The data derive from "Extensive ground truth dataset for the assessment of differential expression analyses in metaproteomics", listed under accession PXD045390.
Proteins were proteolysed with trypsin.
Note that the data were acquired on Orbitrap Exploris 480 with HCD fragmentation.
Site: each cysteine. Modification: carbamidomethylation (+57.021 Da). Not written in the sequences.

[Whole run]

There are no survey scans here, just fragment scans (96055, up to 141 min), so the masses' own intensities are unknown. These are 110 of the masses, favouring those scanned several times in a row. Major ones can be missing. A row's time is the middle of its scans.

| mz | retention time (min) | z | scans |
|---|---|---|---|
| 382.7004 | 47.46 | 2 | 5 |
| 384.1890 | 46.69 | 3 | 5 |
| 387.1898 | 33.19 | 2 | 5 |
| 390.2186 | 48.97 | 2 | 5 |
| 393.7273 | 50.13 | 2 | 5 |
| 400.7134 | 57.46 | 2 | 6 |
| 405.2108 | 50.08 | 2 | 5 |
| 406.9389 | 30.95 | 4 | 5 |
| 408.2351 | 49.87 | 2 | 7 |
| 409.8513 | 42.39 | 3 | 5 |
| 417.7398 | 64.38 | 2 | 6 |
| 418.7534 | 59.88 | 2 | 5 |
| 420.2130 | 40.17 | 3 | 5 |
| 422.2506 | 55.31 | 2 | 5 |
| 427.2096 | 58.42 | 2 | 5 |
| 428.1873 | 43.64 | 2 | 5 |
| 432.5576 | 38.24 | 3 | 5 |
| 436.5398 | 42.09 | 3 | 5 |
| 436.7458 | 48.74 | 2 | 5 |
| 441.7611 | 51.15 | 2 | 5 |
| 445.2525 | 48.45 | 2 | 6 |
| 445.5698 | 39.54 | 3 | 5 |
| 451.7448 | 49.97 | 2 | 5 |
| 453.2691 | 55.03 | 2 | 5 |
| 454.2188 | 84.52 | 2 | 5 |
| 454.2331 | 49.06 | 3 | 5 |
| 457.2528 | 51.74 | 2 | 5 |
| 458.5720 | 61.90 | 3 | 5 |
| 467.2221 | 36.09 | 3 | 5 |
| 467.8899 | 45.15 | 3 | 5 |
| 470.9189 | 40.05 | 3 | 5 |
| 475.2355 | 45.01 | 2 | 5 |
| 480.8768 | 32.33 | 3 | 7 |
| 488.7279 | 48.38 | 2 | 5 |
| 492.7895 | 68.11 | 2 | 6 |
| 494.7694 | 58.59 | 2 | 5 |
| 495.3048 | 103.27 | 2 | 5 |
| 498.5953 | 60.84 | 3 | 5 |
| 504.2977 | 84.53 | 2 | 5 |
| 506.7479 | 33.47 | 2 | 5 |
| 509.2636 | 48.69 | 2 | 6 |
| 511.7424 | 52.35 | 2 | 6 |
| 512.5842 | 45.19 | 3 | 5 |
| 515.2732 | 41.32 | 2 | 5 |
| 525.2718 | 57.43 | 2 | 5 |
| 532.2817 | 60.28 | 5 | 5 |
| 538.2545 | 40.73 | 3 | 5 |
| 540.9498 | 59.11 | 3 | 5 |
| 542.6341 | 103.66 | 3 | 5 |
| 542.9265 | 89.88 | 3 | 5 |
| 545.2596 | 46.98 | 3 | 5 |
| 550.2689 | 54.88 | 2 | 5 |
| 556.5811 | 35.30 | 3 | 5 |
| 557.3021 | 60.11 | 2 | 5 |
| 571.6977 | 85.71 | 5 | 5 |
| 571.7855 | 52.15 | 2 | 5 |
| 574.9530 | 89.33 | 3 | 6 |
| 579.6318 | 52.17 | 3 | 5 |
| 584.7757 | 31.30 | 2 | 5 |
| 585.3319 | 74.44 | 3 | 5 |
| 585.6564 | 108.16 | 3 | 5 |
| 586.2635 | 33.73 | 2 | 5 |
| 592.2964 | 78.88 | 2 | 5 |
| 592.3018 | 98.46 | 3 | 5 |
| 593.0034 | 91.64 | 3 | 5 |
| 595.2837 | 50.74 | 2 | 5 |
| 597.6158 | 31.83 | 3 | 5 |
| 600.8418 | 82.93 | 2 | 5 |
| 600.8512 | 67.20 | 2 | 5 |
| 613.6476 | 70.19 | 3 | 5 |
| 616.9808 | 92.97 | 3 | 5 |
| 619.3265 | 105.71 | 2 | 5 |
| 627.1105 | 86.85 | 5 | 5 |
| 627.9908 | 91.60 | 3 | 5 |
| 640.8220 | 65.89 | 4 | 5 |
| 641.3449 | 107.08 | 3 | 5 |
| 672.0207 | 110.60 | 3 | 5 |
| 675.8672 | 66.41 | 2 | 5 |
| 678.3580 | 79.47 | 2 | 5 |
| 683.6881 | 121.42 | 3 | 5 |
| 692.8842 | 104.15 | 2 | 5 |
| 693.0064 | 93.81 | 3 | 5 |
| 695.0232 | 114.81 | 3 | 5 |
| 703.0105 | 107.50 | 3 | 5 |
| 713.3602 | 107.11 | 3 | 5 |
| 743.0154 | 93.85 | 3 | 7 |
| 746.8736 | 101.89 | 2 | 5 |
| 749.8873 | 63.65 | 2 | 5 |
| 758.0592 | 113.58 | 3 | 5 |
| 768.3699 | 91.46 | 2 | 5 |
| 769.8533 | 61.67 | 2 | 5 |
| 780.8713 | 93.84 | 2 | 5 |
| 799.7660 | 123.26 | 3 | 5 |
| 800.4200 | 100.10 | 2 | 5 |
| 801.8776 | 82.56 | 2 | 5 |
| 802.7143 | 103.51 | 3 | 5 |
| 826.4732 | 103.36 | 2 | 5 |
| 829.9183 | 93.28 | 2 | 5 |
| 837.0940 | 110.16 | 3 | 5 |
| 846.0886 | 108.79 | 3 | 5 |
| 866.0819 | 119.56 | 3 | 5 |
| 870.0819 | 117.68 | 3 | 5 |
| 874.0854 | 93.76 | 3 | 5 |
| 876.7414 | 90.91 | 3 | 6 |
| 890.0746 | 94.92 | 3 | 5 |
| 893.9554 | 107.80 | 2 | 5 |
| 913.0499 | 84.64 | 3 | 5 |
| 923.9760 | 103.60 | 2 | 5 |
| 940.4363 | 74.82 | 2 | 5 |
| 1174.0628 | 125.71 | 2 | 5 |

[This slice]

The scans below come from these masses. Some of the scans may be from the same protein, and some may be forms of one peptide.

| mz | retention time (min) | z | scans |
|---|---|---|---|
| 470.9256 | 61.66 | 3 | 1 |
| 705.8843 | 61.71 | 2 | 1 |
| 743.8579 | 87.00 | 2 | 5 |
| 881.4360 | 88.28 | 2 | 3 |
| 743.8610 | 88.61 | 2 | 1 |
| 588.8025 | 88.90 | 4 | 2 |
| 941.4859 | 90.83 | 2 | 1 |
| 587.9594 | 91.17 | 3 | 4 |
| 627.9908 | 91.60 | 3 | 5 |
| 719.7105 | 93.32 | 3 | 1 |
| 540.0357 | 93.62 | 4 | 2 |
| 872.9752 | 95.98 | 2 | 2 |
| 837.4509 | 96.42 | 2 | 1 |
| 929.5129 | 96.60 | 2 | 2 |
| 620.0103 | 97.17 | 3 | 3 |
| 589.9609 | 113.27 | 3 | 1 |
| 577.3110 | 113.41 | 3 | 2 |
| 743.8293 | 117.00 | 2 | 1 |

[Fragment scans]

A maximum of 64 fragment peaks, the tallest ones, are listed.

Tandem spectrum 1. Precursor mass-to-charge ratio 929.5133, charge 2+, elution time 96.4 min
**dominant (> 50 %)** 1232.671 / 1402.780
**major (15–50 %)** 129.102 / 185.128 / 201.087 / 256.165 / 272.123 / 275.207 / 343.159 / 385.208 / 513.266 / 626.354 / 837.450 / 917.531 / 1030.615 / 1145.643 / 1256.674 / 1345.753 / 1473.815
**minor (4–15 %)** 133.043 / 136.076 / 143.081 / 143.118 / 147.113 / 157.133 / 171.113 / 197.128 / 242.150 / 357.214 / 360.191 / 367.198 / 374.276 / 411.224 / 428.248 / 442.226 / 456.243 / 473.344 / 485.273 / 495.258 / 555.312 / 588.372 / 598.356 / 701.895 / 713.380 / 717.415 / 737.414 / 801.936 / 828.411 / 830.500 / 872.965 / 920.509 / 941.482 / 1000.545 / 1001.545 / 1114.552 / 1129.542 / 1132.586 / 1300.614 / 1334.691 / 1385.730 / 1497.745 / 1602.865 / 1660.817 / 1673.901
Best candidate: LAAEAGLSDLSLEDVVKK
Estimated confidence: near certain, 99%
Peak identities: y1 = 147.113, y2 = 275.207, y3 = 374.276, y4 = 473.344, y5 = 588.372, y6 = 717.415, y7 = 830.500, y8 = 917.531, y9 = 1030.615, y10 = 1145.643, y11 = 1232.671, y12 = 1345.753, y13 = 1402.780, y13 2+ = 701.895, y14 = 1473.815, y14 2+ = 737.414, y15 = 1602.865, y15 2+ = 801.936, y16 = 1673.901, y16 2+ = 837.450, y17 2+ = 872.965, b2 = 185.128, b3 = 256.165, b4 = 385.208, b5 = 456.243, b6 = 513.266, b7 = 626.354, b8 = 713.380, b9 = 828.411, b10 = 941.482, y1-H2O = 129.102, b4-H2O = 367.198, b6-H2O = 495.258, a2 = 157.133, a4 = 357.214, a5 = 428.248, a6 = 485.273, a7 = 598.356, parent-H2O 2+ = 920.509, int. AA = 143.081, int. GL-CO = 143.118, int. GL = 171.113, int. AE = 201.087, int. AGL = 242.150, int. AAE = 272.123, int. AAEA = 343.159

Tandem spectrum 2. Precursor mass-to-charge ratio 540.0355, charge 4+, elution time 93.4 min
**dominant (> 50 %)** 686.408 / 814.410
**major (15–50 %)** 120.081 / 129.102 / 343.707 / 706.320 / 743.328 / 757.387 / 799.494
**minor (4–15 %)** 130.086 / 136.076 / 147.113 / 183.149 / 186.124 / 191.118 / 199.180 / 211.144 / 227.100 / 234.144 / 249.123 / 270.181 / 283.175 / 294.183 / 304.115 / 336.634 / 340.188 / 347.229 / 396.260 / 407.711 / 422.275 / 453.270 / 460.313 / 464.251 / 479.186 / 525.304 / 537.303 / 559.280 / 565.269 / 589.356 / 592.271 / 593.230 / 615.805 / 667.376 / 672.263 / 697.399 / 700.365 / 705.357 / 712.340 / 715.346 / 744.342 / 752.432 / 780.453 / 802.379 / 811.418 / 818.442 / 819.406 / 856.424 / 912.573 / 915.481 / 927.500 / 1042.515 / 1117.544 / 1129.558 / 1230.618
Best candidate: LPGKLEAAFTSDLGGYDKFK
Estimated confidence: near certain, 99%
Peak identities: y1 = 147.113, y2 = 294.183, y3 = 422.275, y4 = 537.303, y5 = 700.365, y6 = 757.387, y7 = 814.410, y7 2+ = 407.711, y8 = 927.500, y8 2+ = 464.251, y9 = 1042.515, y10 = 1129.558, y10 2+ = 565.269, y11 2+ = 615.805, b2 = 211.144, b4 = 396.260, b8 = 780.453, b12 = 1230.618, y1-H2O = 129.102, y1-NH3 = 130.086, a2 = 183.149, int. PGK = 283.175, int. TSD = 304.115, int. PGKLE = 525.304, immonium F = 120.081, immonium Y = 136.076
Apparently also in the isolation window: NPDEHIILPEIISK/3 at m/z 539.97, with y2 = 234.144, y3 = 347.229, y4 = 460.313, y5 = 589.356, b5 = 593.230, y6 = 686.408, y7 = 799.494, y8 = 912.573

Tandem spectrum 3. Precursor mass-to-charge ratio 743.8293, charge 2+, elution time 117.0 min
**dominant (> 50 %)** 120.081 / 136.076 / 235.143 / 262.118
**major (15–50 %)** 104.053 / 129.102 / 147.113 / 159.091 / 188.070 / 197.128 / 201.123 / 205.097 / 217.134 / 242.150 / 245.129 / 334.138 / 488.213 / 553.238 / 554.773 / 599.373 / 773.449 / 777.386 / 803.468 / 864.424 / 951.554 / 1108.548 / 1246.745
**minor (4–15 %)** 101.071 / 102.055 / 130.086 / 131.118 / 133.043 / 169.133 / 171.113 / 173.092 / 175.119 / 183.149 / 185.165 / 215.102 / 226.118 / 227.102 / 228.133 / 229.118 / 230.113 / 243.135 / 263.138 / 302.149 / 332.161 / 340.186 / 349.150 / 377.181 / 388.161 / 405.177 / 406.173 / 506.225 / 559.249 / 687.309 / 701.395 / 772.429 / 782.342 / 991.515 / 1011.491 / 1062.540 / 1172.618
Best candidate: ADFATAGATQFGSGW
Estimated confidence: near certain, 99%
Peak identities: y1 = 205.097, y2 = 262.118, y3 = 349.150, y4 = 406.173, y5 = 553.238, y7 = 782.342, b3 = 334.138, b4 = 405.177, b5 = 506.225, y4-H2O = 388.161, b5-H2O = 488.213, b6-H2O = 559.249, b8-H2O = 687.309, a4 = 377.181, int. TAG = 230.113, immonium Q = 101.071, immonium F = 120.081, immonium W = 159.091

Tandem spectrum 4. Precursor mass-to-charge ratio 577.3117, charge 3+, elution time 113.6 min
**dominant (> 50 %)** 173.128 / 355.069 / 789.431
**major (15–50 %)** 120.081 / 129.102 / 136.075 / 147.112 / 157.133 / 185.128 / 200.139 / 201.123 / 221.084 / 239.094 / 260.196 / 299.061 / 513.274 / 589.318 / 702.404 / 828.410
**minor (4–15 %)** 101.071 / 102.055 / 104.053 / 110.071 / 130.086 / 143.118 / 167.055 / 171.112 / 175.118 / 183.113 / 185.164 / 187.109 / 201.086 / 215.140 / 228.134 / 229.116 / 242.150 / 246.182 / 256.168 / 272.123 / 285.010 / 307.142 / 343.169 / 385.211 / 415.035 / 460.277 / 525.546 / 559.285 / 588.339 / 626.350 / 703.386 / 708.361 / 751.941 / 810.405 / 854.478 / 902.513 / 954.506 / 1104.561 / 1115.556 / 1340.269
Relative to scan 1, this peptide measures about 128.10 Da lighter. The peaks in common include that scan's b2, b3, b4, b6, b7, b9 and y1. Moved by the same mass: scan 1's y3 to 246.182 (y2 here), y5 to 460.277 (y4 here), y6 to 589.318 (y5 here), y7 to 702.404 (y6 here), y8 to 789.431 (y7 here).
Best candidate: LAAEAGLSDLSLEDVVK
Estimated confidence: near certain, 99%
Peak identities: y1 = 147.112, y2 = 246.182, y3 2+ = 173.128, y4 = 460.277, y5 = 589.318, y6 = 702.404, y7 = 789.431, y8 = 902.513, b2 = 185.128, b3 = 256.168, b4 = 385.211, b6 = 513.274, b7 = 626.350, b9 = 828.410, y1-H2O = 129.102, y1-NH3 = 130.086, b9-H2O = 810.405, a2 = 157.133, int. AGL = 242.150, int. AAE = 272.123, immonium E = 102.055

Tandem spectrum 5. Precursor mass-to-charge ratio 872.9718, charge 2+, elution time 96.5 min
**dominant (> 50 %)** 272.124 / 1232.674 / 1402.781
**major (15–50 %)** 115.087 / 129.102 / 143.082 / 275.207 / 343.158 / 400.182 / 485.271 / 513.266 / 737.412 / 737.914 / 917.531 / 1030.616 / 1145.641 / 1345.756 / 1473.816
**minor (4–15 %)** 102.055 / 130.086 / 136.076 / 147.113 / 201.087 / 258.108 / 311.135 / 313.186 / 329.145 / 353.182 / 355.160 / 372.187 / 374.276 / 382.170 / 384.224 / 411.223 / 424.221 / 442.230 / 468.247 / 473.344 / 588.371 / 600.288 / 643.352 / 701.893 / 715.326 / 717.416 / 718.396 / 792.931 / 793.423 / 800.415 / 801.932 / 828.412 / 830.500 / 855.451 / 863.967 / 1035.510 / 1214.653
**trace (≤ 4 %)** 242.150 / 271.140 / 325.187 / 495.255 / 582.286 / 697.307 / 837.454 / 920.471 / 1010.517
Compared with scan 1, the neutral mass is about 113.08 Da lighter. Recurring here: scan 1's y11, y12, y13, y13 2+, y14, y14 2+, y15 2+ and y16 2+. Shifted by that mass: scan 1's b3 to 143.082 (b2 here), b4 to 272.124 (b3 here), b5 to 343.158 (b4 here), b6 to 400.182 (b5 here), b7 to 513.266 (b6 here).
Best candidate: AAEAGLSDLSLEDVVKK
Estimated confidence: near certain, 99%
Peak identities: y1 = 147.113, y2 = 275.207, y3 = 374.276, y4 = 473.344, y5 = 588.371, y6 = 717.416, y7 = 830.500, y8 = 917.531, y9 = 1030.616, y10 = 1145.641, y11 = 1232.674, y12 = 1345.756, y13 = 1402.781, y13 2+ = 701.893, y14 = 1473.816, y14 2+ = 737.412, y15 2+ = 801.932, y16 2+ = 837.454, b2 = 143.082, b3 = 272.124, b4 = 343.158, b5 = 400.182, b6 = 513.266, b8 = 715.326, b9 = 828.412, y1-H2O = 129.102, y1-NH3 = 130.086, y11-H2O = 1214.653, y15-H2O 2+ = 792.931, y15-NH3 2+ = 793.423, b5-H2O = 382.170, b6-H2O = 495.255, b7-H2O = 582.286, b11-H2O = 1010.517, a2 = 115.087, a5 = 372.187, a6 = 485.271, a9 = 800.415, parent-H2O 2+ = 863.967, int. AE = 201.087, int. AGL = 242.150, int. EAG = 258.108, int. AEAG = 329.145, immonium E = 102.055, y14 2+ M+1 = 737.914

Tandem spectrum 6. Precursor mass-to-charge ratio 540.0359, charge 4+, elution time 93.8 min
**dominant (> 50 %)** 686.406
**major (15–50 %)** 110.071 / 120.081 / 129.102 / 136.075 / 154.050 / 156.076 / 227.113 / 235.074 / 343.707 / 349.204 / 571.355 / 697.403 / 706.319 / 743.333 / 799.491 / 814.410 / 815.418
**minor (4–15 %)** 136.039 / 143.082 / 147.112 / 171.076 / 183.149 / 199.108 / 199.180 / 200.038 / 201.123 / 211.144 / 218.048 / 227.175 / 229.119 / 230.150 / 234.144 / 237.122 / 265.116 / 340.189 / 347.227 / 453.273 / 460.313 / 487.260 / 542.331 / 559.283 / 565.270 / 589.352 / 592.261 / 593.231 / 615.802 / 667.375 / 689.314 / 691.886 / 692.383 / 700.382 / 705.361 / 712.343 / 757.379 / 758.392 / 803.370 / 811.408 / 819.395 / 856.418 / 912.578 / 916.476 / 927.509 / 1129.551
The same precursor as scan 2 and at about the same time. The peaks in common include scan 2's b2, y1, y6, y7, y10 and y11 2+.
Best candidate: LPGKLEAAFTSDLGGYDKFK
Estimated confidence: very likely, 90%
Peak identities: y1 = 147.112, y6 = 757.379, y7 = 814.410, y10 = 1129.551, y11 2+ = 615.802, b2 = 211.144, y1-H2O = 129.102, a2 = 183.149, immonium F = 120.081, immonium Y = 136.075, y7 M+1 = 815.418
Apparently also in the isolation window: NPDEHIILPEIISK/3 at m/z 539.97, with y2 = 234.144, y3 = 347.227, y4 = 460.313, y5 = 589.352, b5 = 593.231, y6 = 686.406, b6 = 706.319, y7 = 799.491, b7 = 819.395, y8 = 912.578

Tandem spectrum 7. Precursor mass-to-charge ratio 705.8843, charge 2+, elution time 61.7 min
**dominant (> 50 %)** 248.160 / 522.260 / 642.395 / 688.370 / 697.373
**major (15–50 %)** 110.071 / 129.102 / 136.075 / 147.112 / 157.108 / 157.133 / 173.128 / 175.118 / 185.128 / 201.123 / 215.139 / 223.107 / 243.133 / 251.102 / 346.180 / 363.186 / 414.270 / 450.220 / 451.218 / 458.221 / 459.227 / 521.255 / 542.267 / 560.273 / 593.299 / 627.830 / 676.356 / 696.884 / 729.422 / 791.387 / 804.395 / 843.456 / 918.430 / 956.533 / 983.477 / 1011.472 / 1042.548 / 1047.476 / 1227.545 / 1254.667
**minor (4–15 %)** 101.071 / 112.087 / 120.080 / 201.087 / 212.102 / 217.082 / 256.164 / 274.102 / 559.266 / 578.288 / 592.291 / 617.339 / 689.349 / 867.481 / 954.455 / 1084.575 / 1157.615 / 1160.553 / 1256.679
Best candidate: RPPPVAFYGGPPR
Estimated confidence: very likely, 90%
Peak identities: y1 = 175.118, y11 = 1157.615, y12 = 1254.667, y12 2+ = 627.830, b10 = 1042.548, y1-H2O = 157.108, y10-NH3 2+ = 522.260, parent-H2O 2+ = 696.884, parent-NH3 2+ = 697.373, immonium R-NH3 = 112.087, immonium F = 120.080, immonium Y = 136.075
Apparently also in the isolation window: YSIENGGM(ox)EPGLK/2 at m/z 705.83, with y1 = 147.112, b2 = 251.102, y4 = 414.270, y8 = 804.395, y9 = 918.430, y10 = 1047.476

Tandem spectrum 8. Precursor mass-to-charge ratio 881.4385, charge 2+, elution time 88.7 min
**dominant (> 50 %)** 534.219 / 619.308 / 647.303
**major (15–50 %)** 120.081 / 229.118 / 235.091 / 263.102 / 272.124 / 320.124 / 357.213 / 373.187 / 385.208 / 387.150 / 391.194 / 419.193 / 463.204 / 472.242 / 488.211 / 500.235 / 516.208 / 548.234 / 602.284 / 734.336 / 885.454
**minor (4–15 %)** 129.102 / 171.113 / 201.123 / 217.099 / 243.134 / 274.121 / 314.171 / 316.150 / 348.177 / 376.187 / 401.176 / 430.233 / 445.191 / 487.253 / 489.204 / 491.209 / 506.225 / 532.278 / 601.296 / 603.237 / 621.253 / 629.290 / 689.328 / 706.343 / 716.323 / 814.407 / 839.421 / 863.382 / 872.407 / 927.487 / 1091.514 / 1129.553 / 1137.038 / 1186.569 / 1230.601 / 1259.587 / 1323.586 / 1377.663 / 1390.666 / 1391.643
Against scan 2, the neutral mass is about 395.25 Da lighter. Recurring here: scan 2's y7, y8 and y10. Shifted by that mass: that scan's b8 to 385.208 (b4 here).
Best candidate: LEAAFTSDLGGYDKFK
Estimated confidence: very likely, 90%
Peak identities: y7 = 814.407, y8 = 927.487, y10 = 1129.553, y11 = 1230.601, y12 = 1377.663, y12 2+ = 689.328, b2 = 243.134, b3 = 314.171, b4 = 385.208, b5 = 532.278, y1-H2O = 129.102, a4 = 357.213, immonium F = 120.081

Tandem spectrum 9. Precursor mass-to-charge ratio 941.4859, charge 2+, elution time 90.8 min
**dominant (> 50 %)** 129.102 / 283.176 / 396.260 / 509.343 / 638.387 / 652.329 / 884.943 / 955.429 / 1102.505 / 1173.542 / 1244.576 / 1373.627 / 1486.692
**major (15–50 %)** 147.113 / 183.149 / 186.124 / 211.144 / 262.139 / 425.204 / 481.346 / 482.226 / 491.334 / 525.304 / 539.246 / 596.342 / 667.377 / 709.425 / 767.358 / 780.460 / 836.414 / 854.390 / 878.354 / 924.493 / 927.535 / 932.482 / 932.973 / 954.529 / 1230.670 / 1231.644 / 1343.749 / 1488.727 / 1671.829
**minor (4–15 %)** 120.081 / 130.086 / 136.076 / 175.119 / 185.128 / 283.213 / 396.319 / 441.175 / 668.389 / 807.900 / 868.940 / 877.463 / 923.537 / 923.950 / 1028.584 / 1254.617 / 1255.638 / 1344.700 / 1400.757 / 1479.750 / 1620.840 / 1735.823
Against scan 2, the neutral mass is about 275.16 Da lighter. Shared peaks include scan 2's b2, b4, b8 and y1. Shifted by that mass: that scan's y4 to 262.139 (y2 here), y5 to 425.204 (y3 here), y6 to 482.226 (y4 here), y7 to 539.246 (y5 here), y9 to 767.358 (y7 here).
Best candidate: LPGKLEAAFTSDLGGYDK
Estimated confidence: near certain, 99%
Peak identities: y1 = 147.113, y2 = 262.139, y3 = 425.204, y4 = 482.226, y5 = 539.246, y6 = 652.329, y7 = 767.358, y8 = 854.390, y9 = 955.429, y10 = 1102.505, y11 = 1173.542, y12 = 1244.576, y13 = 1373.627, y14 = 1486.692, y15 2+ = 807.900, y16 = 1671.829, y16 2+ = 836.414, y17 2+ = 884.943, b2 = 211.144, b4 = 396.260, b5 = 509.343, b6 = 638.387, b7 = 709.425, b8 = 780.460, b9 = 927.535, b10 = 1028.584, b14 = 1400.757, b16 = 1620.840, y1-H2O = 129.102, y1-NH3 = 130.086, b5-H2O = 491.334, a2 = 183.149, a5 = 481.346, parent-H2O 2+ = 932.482, parent-NH3 2+ = 932.973, int. GK = 186.124, int. PGK = 283.176, int. PGKLE = 525.304, int. PGKLEA = 596.342, immonium F = 120.081, immonium Y = 136.076

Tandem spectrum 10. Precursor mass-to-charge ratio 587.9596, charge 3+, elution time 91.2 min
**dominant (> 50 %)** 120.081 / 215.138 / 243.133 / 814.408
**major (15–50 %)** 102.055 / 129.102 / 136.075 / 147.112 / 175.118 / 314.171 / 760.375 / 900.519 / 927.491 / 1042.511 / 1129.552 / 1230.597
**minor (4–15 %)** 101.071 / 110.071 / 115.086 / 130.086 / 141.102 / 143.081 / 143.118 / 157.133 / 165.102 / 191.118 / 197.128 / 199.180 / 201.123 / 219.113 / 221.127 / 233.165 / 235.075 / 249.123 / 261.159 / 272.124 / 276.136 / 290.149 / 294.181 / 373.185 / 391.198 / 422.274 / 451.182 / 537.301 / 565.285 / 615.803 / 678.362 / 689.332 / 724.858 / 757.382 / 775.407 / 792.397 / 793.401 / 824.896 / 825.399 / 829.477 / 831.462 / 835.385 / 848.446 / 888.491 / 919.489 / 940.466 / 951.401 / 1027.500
Same neutral mass as scan 8, in a different charge state, but 2 min later. Shared peaks include scan 8's b2, b3, y7, y8, y10, y11 and y12 2+.
Best candidate: LEAAFTSDLGGYDKFK
Estimated confidence: near certain, 99%
Peak identities: y1 = 147.112, y2 = 294.181, y3 = 422.274, y4 = 537.301, y6 = 757.382, y7 = 814.408, y8 = 927.491, y9 = 1042.511, y10 = 1129.552, y10 2+ = 565.285, y11 = 1230.597, y11 2+ = 615.803, y12 2+ = 689.332, y13 2+ = 724.858, y14 2+ = 760.375, y15 2+ = 824.896, b2 = 243.133, b3 = 314.171, b8 = 835.385, y1-H2O = 129.102, y1-NH3 = 130.086, a2 = 215.138, int. AA-CO = 115.086, int. AA = 143.081, int. AF-CO = 191.118, int. AF = 219.113, int. FT-CO = 221.127, int. FT = 249.123, int. EAA = 272.124, int. AAF = 290.149, int. DKF = 391.198, int. FTSD = 451.182, immonium E = 102.055, immonium F = 120.081, immonium Y = 136.075, y15 2+ M+1 = 825.399

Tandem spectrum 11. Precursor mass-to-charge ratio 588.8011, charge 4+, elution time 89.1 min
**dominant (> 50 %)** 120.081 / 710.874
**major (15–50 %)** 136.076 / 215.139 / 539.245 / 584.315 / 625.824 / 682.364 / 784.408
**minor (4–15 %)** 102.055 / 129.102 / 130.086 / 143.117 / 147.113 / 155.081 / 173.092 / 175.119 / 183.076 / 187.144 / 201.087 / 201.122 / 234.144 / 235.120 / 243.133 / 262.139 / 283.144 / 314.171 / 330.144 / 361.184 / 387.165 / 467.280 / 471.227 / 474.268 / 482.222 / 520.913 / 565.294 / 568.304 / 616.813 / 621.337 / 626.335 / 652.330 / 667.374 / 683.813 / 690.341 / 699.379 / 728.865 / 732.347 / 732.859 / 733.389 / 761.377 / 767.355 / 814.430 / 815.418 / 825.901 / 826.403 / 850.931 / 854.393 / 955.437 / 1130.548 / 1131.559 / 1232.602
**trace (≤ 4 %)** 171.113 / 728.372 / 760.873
Against scan 9, the neutral mass is about 470.22 Da heavier. Shared peaks include scan 9's y1, y2, y4, y5, y6, y7, y8 and y9.
Best candidate: GGGGNKLPGKLEAAFTSDLGGYDK
Estimated confidence: very likely, 90%
Peak identities: y1 = 147.113, y2 = 262.139, y4 = 482.222, y5 = 539.245, y6 = 652.330, y7 = 767.355, y8 = 854.393, y9 = 955.437, b6 = 471.227, b7 = 584.315, b15 2+ = 699.379, b18 2+ = 850.931, y1-H2O = 129.102, y1-NH3 = 130.086, b9-NH3 2+ = 361.184, b17-H2O 2+ = 784.408, int. LG-CO = 143.117, int. PG = 155.081, int. LG = 171.113, int. EA-CO = 173.092, int. EA-H2O = 183.076, int. EA = 201.087, int. LE-CO = 215.139, int. LE = 243.133, int. LEA = 314.171, immonium E = 102.055, immonium F = 120.081, immonium Y = 136.076

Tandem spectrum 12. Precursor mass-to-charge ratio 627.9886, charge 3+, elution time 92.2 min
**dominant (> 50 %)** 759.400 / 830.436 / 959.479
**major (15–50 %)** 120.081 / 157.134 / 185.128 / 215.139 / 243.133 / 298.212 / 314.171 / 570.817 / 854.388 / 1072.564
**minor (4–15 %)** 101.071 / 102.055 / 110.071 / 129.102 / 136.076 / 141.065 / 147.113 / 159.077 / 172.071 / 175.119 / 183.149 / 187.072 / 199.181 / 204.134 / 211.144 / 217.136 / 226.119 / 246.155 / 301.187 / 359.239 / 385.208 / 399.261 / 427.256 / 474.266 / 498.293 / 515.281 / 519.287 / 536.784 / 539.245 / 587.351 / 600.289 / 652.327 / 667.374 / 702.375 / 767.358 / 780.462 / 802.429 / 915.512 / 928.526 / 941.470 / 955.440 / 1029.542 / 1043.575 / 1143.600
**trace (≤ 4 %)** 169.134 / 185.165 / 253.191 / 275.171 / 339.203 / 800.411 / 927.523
Same neutral mass as scan 9, in a different charge state. The peaks in common include scan 9's b8, b9, y1, y5, y6, y7, y8 and y9.
Best candidate: LPGKLEAAFTSDLGGYDK
Estimated confidence: very likely, 90%
Peak identities: y1 = 147.113, y5 = 539.245, y6 = 652.327, y7 = 767.358, y8 = 854.388, y9 = 955.440, b2 = 211.144, b8 = 780.462, b9 = 927.523, y1-H2O = 129.102, a2 = 183.149, immonium E = 102.055, immonium F = 120.081, immonium Y = 136.076, b9 M+1 = 928.526
Apparently also in the isolation window: LALEAGDIDIAR/2 at m/z 628.84, with y1 = 175.119, b2 = 185.128, y2 = 246.155, b3 = 298.212, y3 = 359.239, b4 = 427.256, y4 = 474.266, b5 = 498.293, y5 = 587.351, y6 = 702.375, y7 = 759.400, y8 = 830.436, y9 = 959.479, y10 = 1072.564, y11 = 1143.600

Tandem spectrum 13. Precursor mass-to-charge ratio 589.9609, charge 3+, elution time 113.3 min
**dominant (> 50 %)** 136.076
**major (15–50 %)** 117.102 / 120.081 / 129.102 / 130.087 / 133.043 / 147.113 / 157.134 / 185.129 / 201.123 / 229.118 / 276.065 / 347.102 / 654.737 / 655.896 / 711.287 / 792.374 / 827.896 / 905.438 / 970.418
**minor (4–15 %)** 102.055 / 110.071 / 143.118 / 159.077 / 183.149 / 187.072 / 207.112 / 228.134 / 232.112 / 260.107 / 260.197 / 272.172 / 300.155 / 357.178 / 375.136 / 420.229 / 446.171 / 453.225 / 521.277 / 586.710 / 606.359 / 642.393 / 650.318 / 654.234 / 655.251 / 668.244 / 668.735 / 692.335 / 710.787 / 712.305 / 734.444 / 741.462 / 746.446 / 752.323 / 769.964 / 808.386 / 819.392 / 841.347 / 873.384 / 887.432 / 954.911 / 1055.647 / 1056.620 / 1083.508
Best candidate: LAAEAGLSDLSLEDVVK and a calcium ion in place of two protons (+37.947 Da), position not fixed by the fragments
Estimated confidence: toss-up, 40%
Peak identities: y1 = 147.113, y13 2+ = 692.335, y15 2+ = 792.374, y16 2+ = 827.896, b2 = 185.129, y1-H2O = 129.102, y1-NH3 = 130.087, a2 = 157.134, immonium E = 102.055

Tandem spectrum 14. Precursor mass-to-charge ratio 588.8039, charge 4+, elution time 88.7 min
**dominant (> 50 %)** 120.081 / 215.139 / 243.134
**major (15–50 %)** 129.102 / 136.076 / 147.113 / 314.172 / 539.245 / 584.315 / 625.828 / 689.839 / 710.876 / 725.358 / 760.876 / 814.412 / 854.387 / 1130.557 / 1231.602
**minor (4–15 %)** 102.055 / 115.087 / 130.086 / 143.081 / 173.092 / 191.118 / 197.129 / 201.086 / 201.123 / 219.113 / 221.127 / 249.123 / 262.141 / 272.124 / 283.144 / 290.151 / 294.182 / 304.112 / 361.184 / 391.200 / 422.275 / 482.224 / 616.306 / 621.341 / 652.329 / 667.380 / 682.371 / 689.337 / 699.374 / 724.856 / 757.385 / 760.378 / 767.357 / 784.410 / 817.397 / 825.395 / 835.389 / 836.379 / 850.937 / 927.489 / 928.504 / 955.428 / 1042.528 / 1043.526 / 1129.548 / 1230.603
The same precursor as scan 11 and at about the same time. Shared peaks include that scan's y1, y2, y4, y5, y6, y7, y8 and y9.
Best candidate: GGGGNKLPGKLEAAFTSDLGGYDK
Estimated confidence: very likely, 90%
Peak identities: y1 = 147.113, y2 = 262.141, y4 = 482.224, y5 = 539.245, y6 = 652.329, y7 = 767.357, y8 = 854.387, y9 = 955.428, b7 = 584.315, b15 2+ = 699.374, b18 2+ = 850.937, y1-H2O = 129.102, y1-NH3 = 130.086, y8-H2O = 836.379, b9-NH3 2+ = 361.184, b17-H2O 2+ = 784.410, int. EAA = 272.124, int. AAF = 290.151, int. TSD = 304.112, int. LEA = 314.172, int. AAFT = 391.200, immonium E = 102.055, immonium F = 120.081, immonium Y = 136.076

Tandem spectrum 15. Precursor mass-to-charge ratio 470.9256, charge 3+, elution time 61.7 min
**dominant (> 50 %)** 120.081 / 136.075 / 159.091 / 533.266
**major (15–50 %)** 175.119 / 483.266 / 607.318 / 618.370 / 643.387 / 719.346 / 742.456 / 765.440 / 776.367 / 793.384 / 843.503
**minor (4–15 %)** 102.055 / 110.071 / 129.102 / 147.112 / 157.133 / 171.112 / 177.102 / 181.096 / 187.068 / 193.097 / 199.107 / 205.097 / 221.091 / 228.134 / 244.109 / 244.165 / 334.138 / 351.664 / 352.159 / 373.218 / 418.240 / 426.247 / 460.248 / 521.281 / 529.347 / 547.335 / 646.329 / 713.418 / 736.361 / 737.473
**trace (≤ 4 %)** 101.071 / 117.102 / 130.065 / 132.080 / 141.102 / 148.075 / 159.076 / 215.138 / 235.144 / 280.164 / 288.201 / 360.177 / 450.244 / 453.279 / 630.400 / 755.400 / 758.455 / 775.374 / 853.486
Best candidate: RPPPVAFYGGPPR
Estimated confidence: near certain, 99%
Peak identities: y1 = 175.119, y4 = 426.247, y5 = 483.266, y6 = 646.329, b5 = 547.335, b6 = 618.370, b7 = 765.440, y7-NH3 = 776.367, int. VA = 171.112, int. YG-CO = 193.097, int. YG = 221.091, immonium F = 120.081, immonium Y = 136.075
Apparently also in the isolation window: FGEFSPTR/2 at m/z 470.73, with b2 = 205.097, b3 = 334.138, y3 = 373.218, y4 = 460.248, y5 = 607.318, y6 = 736.361, y7 = 793.384

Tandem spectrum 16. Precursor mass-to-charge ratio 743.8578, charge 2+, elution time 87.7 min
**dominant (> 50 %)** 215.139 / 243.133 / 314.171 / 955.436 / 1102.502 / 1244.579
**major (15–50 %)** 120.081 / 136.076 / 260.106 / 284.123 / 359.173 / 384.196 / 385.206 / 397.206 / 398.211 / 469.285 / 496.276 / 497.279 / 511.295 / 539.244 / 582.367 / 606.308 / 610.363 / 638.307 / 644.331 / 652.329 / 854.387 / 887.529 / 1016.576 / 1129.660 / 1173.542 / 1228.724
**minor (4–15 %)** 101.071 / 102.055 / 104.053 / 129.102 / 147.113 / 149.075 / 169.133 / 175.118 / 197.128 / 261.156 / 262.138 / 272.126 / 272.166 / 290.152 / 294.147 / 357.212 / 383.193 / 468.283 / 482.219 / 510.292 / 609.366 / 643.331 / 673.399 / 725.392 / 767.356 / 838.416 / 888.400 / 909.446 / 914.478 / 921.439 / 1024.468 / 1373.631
Compared with scan 10, the neutral mass is about 275.16 Da lighter. Shared peaks include scan 10's b2, b3 and y1. Shifted by that mass: that scan's y4 to 262.138 (y2 here), y6 to 482.219 (y4 here), y7 to 539.244 (y5 here), y8 to 652.329 (y6 here), y9 to 767.356 (y7 here).
Best candidate: LEAAFTSDLGGYDK
Estimated confidence: near certain, 99%
Peak identities: y1 = 147.113, y2 = 262.138, y4 = 482.219, y5 = 539.244, y6 = 652.329, y7 = 767.356, y8 = 854.387, y9 = 955.436, y10 = 1102.502, y11 = 1173.542, y12 = 1244.579, y13 = 1373.631, b2 = 243.133, b3 = 314.171, b4 = 385.206, y1-H2O = 129.102, a2 = 215.139, a4 = 357.212, int. EAA = 272.126, int. AAF = 290.152, immonium E = 102.055, immonium F = 120.081, immonium Y = 136.076
Apparently also in the isolation window: MQVIETLAEGLKR/2 at m/z 744.42, with y1 = 175.118, b2 = 260.106, b3 = 359.173, y6 = 673.399, y8 = 887.529, y9 = 1016.576, y10 = 1129.660, y11 = 1228.724

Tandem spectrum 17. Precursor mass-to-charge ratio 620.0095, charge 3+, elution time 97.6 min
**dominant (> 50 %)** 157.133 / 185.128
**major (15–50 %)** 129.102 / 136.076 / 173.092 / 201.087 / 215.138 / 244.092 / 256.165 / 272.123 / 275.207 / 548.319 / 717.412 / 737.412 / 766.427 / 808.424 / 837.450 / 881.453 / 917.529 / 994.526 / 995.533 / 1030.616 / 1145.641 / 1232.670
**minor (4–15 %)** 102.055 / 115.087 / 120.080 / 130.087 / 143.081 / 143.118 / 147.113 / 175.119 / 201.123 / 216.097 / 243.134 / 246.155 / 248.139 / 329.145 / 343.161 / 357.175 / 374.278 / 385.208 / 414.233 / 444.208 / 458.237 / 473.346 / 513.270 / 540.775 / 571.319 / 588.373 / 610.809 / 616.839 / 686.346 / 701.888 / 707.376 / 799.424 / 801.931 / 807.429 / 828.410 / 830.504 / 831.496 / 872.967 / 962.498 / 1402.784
Same neutral mass as scan 1, in a different charge state. Shared peaks include scan 1's y10, y11, y13, y13 2+, y14 2+, y15 2+, y16 2+ and y17 2+.
Best candidate: LAAEAGLSDLSLEDVVKK
Estimated confidence: near certain, 99%
Peak identities: y1 = 147.113, y2 = 275.207, y3 = 374.278, y4 = 473.346, y5 = 588.373, y6 = 717.412, y7 = 830.504, y8 = 917.529, y9 = 1030.616, y10 = 1145.641, y11 = 1232.670, y11 2+ = 616.839, y13 = 1402.784, y13 2+ = 701.888, y14 2+ = 737.412, y15 2+ = 801.931, y16 2+ = 837.450, y17 2+ = 872.967, b2 = 185.128, b3 = 256.165, b4 = 385.208, b6 = 513.270, b9 = 828.410, y1-H2O = 129.102, y1-NH3 = 130.087, a2 = 157.133, int. AA-CO = 115.087, int. AA = 143.081, int. AE-CO = 173.092, int. AE = 201.087, int. LS = 201.123, int. LE-CO = 215.138, int. LE = 243.134, int. AAE = 272.123, int. AEAG = 329.145, int. AAEA = 343.161, immonium E = 102.055

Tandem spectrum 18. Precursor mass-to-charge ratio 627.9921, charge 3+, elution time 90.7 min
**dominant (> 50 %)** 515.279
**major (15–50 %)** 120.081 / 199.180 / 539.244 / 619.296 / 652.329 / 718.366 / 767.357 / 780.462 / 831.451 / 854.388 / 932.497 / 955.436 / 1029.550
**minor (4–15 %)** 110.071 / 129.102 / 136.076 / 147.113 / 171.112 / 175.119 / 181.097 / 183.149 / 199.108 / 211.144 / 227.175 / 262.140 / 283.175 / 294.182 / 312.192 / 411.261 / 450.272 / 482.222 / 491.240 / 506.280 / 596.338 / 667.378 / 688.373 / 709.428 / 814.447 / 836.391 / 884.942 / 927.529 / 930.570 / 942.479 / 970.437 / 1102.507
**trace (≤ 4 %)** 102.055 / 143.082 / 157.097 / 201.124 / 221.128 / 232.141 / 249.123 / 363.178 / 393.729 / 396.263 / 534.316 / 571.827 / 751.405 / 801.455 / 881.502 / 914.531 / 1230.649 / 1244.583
The same neutral mass as scan 9, in a different charge state and at about the same time. Recurring here: scan 9's y5, y6, y7, y8, y9, y10, y12 and y17 2+.
Best candidate: LPGKLEAAFTSDLGGYDK
Estimated confidence: near certain, 99%
Peak identities: y1 = 147.113, y2 = 262.140, y4 = 482.222, y5 = 539.244, y6 = 652.329, y7 = 767.357, y8 = 854.388, y9 = 955.436, y10 = 1102.507, y12 = 1244.583, y17 2+ = 884.942, b2 = 211.144, b4 = 396.263, b7 = 709.428, b8 = 780.462, b9 = 927.529, y1-H2O = 129.102, b10-NH3 2+ = 506.280, a2 = 183.149, int. PGK = 283.175, int. PGKLEA = 596.338, immonium E = 102.055, immonium F = 120.081, immonium Y = 136.076
Apparently also in the isolation window: LLPTLVQQMGR/2 at m/z 628.36, with y1 = 175.119, b2 = 227.175, y2 = 232.141, y3 = 363.178, y4 = 491.240, y5 = 619.296, y6 = 718.366, y7 = 831.451, y8 = 932.497, y9 = 1029.550

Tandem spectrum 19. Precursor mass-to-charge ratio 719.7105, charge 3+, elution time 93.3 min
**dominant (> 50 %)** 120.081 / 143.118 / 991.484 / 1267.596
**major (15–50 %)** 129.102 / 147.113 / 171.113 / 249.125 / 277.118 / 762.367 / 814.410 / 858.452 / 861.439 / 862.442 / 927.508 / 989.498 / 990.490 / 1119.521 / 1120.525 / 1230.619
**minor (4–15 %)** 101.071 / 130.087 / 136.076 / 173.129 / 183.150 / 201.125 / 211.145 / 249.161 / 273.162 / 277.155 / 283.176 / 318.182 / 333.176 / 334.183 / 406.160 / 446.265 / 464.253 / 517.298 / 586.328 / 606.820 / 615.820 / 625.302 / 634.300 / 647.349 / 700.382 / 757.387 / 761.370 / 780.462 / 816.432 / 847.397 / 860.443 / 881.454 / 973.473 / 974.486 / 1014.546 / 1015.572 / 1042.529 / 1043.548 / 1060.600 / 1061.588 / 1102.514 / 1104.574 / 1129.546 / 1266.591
Same neutral mass as scan 2, at another charge and at about the same time. Recurring here: scan 2's b12, y1, y6, y7, y8, y8 2+, y9 and y10.
Best candidate: LPGKLEAAFTSDLGGYDKFK
Estimated confidence: very likely, 90%
Peak identities: y1 = 147.113, y6 = 757.387, y7 = 814.410, y8 = 927.508, y8 2+ = 464.253, y9 = 1042.529, y10 = 1129.546, y16 2+ = 881.454, b2 = 211.145, b8 = 780.462, b12 = 1230.619, b12 2+ = 615.820, y1-H2O = 129.102, y1-NH3 = 130.087, y2-NH3 = 277.155, b12-H2O 2+ = 606.820, a2 = 183.150, int. PGK = 283.176, immonium F = 120.081, immonium Y = 136.076
Apparently also in the isolation window: AVFEEVDEALGEK/2 at m/z 718.35, with b2 = 171.113, b3 = 318.182, y3 = 333.176, y5 = 517.298, y7 = 761.370

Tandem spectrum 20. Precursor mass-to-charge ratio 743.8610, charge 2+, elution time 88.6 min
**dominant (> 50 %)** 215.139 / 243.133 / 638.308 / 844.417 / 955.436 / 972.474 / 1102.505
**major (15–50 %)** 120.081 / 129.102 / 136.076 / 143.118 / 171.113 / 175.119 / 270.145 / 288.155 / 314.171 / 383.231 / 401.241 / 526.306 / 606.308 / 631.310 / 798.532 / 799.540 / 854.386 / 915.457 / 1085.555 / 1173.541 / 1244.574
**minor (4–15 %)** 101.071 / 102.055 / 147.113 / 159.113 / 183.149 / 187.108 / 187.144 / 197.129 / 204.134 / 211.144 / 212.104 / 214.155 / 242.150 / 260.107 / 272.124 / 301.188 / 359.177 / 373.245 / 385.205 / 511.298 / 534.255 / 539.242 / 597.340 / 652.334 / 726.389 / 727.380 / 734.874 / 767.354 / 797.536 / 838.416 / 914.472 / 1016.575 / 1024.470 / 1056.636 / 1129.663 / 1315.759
Same precursor as scan 16. Recurring here: that scan's y5, y6, y7, y8, y9, y10, y11 and y12.
Best candidate: LEAAFTSDLGGYDK
Estimated confidence: near certain, 99%
Peak identities: y1 = 147.113, y5 = 539.242, y6 = 652.334, y7 = 767.354, y8 = 854.386, y9 = 955.436, y10 = 1102.505, y11 = 1173.541, y12 = 1244.574, b2 = 243.133, b3 = 314.171, b4 = 385.205, y1-H2O = 129.102, a2 = 215.139, int. EAA = 272.124, immonium E = 102.055, immonium F = 120.081, immonium Y = 136.076
Apparently also in the isolation window: SVTLIGAPLEEGSGR/2 at m/z 743.40, with y1 = 175.119, b2 = 187.108, b3 = 288.155, b4 = 401.241, y8 = 844.417, y9 = 915.457, y10 = 972.474, y11 = 1085.555

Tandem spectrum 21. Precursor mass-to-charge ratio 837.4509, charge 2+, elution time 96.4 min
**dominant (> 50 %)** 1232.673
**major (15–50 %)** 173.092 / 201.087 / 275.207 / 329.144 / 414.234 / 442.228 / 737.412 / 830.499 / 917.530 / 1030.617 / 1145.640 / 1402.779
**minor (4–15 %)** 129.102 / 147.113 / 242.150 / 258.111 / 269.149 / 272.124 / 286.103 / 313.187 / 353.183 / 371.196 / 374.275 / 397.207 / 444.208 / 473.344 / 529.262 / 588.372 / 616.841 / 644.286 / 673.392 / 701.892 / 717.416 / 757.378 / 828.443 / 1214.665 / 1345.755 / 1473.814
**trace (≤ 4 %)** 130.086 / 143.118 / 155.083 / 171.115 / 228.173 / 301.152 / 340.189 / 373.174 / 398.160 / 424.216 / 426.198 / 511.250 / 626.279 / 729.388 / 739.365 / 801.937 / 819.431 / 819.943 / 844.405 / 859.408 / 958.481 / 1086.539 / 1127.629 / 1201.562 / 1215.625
Relative to scan 5, the neutral mass is about 71.04 Da lighter. Shared peaks include that scan's y10, y11, y12, y13, y13 2+, y14, y14 2+ and y15 2+. Moved by the same mass: scan 5's b3 to 201.087 (b2 here), b4 to 272.124 (b3 here), b5 to 329.144 (b4 here), b6 to 442.228 (b5 here), b8 to 644.286 (b7 here).
Best candidate: AEAGLSDLSLEDVVKK
Estimated confidence: near certain, 99%
Peak identities: y1 = 147.113, y2 = 275.207, y3 = 374.275, y4 = 473.344, y5 = 588.372, y6 = 717.416, y7 = 830.499, y8 = 917.530, y9 = 1030.617, y10 = 1145.640, y11 = 1232.673, y11 2+ = 616.841, y12 = 1345.755, y13 = 1402.779, y13 2+ = 701.892, y14 = 1473.814, y14 2+ = 737.412, y15 2+ = 801.937, b2 = 201.087, b3 = 272.124, b4 = 329.144, b5 = 442.228, b6 = 529.262, b7 = 644.286, b8 = 757.378, b9 = 844.405, b11 = 1086.539, b12 = 1201.562, y1-H2O = 129.102, y1-NH3 = 130.086, y10-H2O = 1127.629, y11-H2O = 1214.665, b5-H2O = 424.216, b6-H2O = 511.250, b7-H2O = 626.279, b8-H2O = 739.365, a2 = 173.092, a4 = 301.152, a5 = 414.234, parent-H2O 2+ = 828.443, int. VK = 228.173, int. AGL = 242.150, int. EAG = 258.111, int. GLSD = 373.174

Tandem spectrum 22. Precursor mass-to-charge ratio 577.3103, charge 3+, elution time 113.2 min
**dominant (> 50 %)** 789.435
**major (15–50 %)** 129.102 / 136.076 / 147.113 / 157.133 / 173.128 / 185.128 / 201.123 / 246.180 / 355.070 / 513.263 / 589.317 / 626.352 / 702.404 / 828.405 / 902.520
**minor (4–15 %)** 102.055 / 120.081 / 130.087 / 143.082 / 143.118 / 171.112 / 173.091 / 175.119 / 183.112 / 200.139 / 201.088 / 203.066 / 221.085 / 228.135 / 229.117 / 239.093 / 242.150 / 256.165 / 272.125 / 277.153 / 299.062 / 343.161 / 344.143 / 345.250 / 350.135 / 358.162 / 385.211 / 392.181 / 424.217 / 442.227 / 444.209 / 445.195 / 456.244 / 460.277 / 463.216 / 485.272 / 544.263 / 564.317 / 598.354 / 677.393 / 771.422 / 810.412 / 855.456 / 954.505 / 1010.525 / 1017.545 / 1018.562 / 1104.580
Same precursor as scan 4 and at about the same time. Shared peaks include scan 4's y1, y2, y3 2+, y4, y5, y6, y7 and y8.
Best candidate: LAAEAGLSDLSLEDVVK
Estimated confidence: near certain, 99%
Peak identities: y1 = 147.113, y2 = 246.180, y3 = 345.250, y3 2+ = 173.128, y4 = 460.277, y5 = 589.317, y6 = 702.404, y7 = 789.435, y8 = 902.520, y9 = 1017.545, y10 = 1104.580, b2 = 185.128, b3 = 256.165, b4 = 385.211, b5 = 456.244, b6 = 513.263, b7 = 626.352, b9 = 828.405, y1-H2O = 129.102, y1-NH3 = 130.087, y7-H2O = 771.422, b11-H2O = 1010.525, a2 = 157.133, a6 = 485.272, a7 = 598.354, int. AA = 143.082, int. GL-CO = 143.118, int. GL = 171.112, int. AE-CO = 173.091, int. LS-H2O = 183.112, int. AE = 201.088, int. LS = 201.123, int. SD = 203.066, int. DL = 229.117, int. AGL = 242.150, int. AAE = 272.125, int. AAEA = 343.161, int. EDV = 344.143, int. LED = 358.162, int. SLED = 445.195, immonium E = 102.055

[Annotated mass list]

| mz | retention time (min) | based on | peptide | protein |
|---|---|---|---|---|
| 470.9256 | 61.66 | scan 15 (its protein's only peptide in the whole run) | RPPPVAFYGGPPR | Conserved hypothetical exported protein (Q1MEI8) (rests on one peptide) |
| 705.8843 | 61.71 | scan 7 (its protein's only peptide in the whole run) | RPPPVAFYGGPPR | Conserved hypothetical exported protein (Q1MEI8) (rests on one peptide) |
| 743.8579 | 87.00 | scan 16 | LEAAFTSDLGGYDK | sodA |
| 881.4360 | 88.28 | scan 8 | LEAAFTSDLGGYDKFK | sodA |
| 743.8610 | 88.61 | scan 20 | LEAAFTSDLGGYDK | sodA |
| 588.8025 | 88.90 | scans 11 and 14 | GGGGNKLPGKLEAAFTSDLGGYDK | sodA |
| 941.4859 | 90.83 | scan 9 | LPGKLEAAFTSDLGGYDK | sodA |
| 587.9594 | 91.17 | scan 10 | LEAAFTSDLGGYDKFK | sodA |
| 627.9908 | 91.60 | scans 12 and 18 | LPGKLEAAFTSDLGGYDK | sodA |
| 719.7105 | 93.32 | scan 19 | LPGKLEAAFTSDLGGYDKFK | sodA |
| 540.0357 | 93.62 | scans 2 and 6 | LPGKLEAAFTSDLGGYDKFK | sodA |
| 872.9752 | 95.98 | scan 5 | AAEAGLSDLSLEDVVKK | sodA |
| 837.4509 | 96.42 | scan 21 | AEAGLSDLSLEDVVKK | sodA |
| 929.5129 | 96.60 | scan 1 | LAAEAGLSDLSLEDVVKK | sodA |
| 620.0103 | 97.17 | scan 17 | LAAEAGLSDLSLEDVVKK | sodA |
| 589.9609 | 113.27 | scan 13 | LAAEAGLSDLSLEDVVK with a calcium ion in place of two protons (+37.947 Da) (unlocalised) (only a guess) | sodA, if the peptide is right |
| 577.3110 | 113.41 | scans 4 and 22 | LAAEAGLSDLSLEDVVK | sodA |
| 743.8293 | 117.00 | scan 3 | ADFATAGATQFGSGW | sodA |

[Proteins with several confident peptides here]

- Scans 1, 2, 3, 4, 5, 6, 8, 9, 10, 11, 12, 14, 16, 17, 18, 19, 20, 21 and 22: 10 peptides of Superoxide dismutase (sodA, Q1MJM3, Rhizobium johnstonii). These scans cover residues 42-59 and 87-127 of its 200 residues. Scan 13 may belong here too.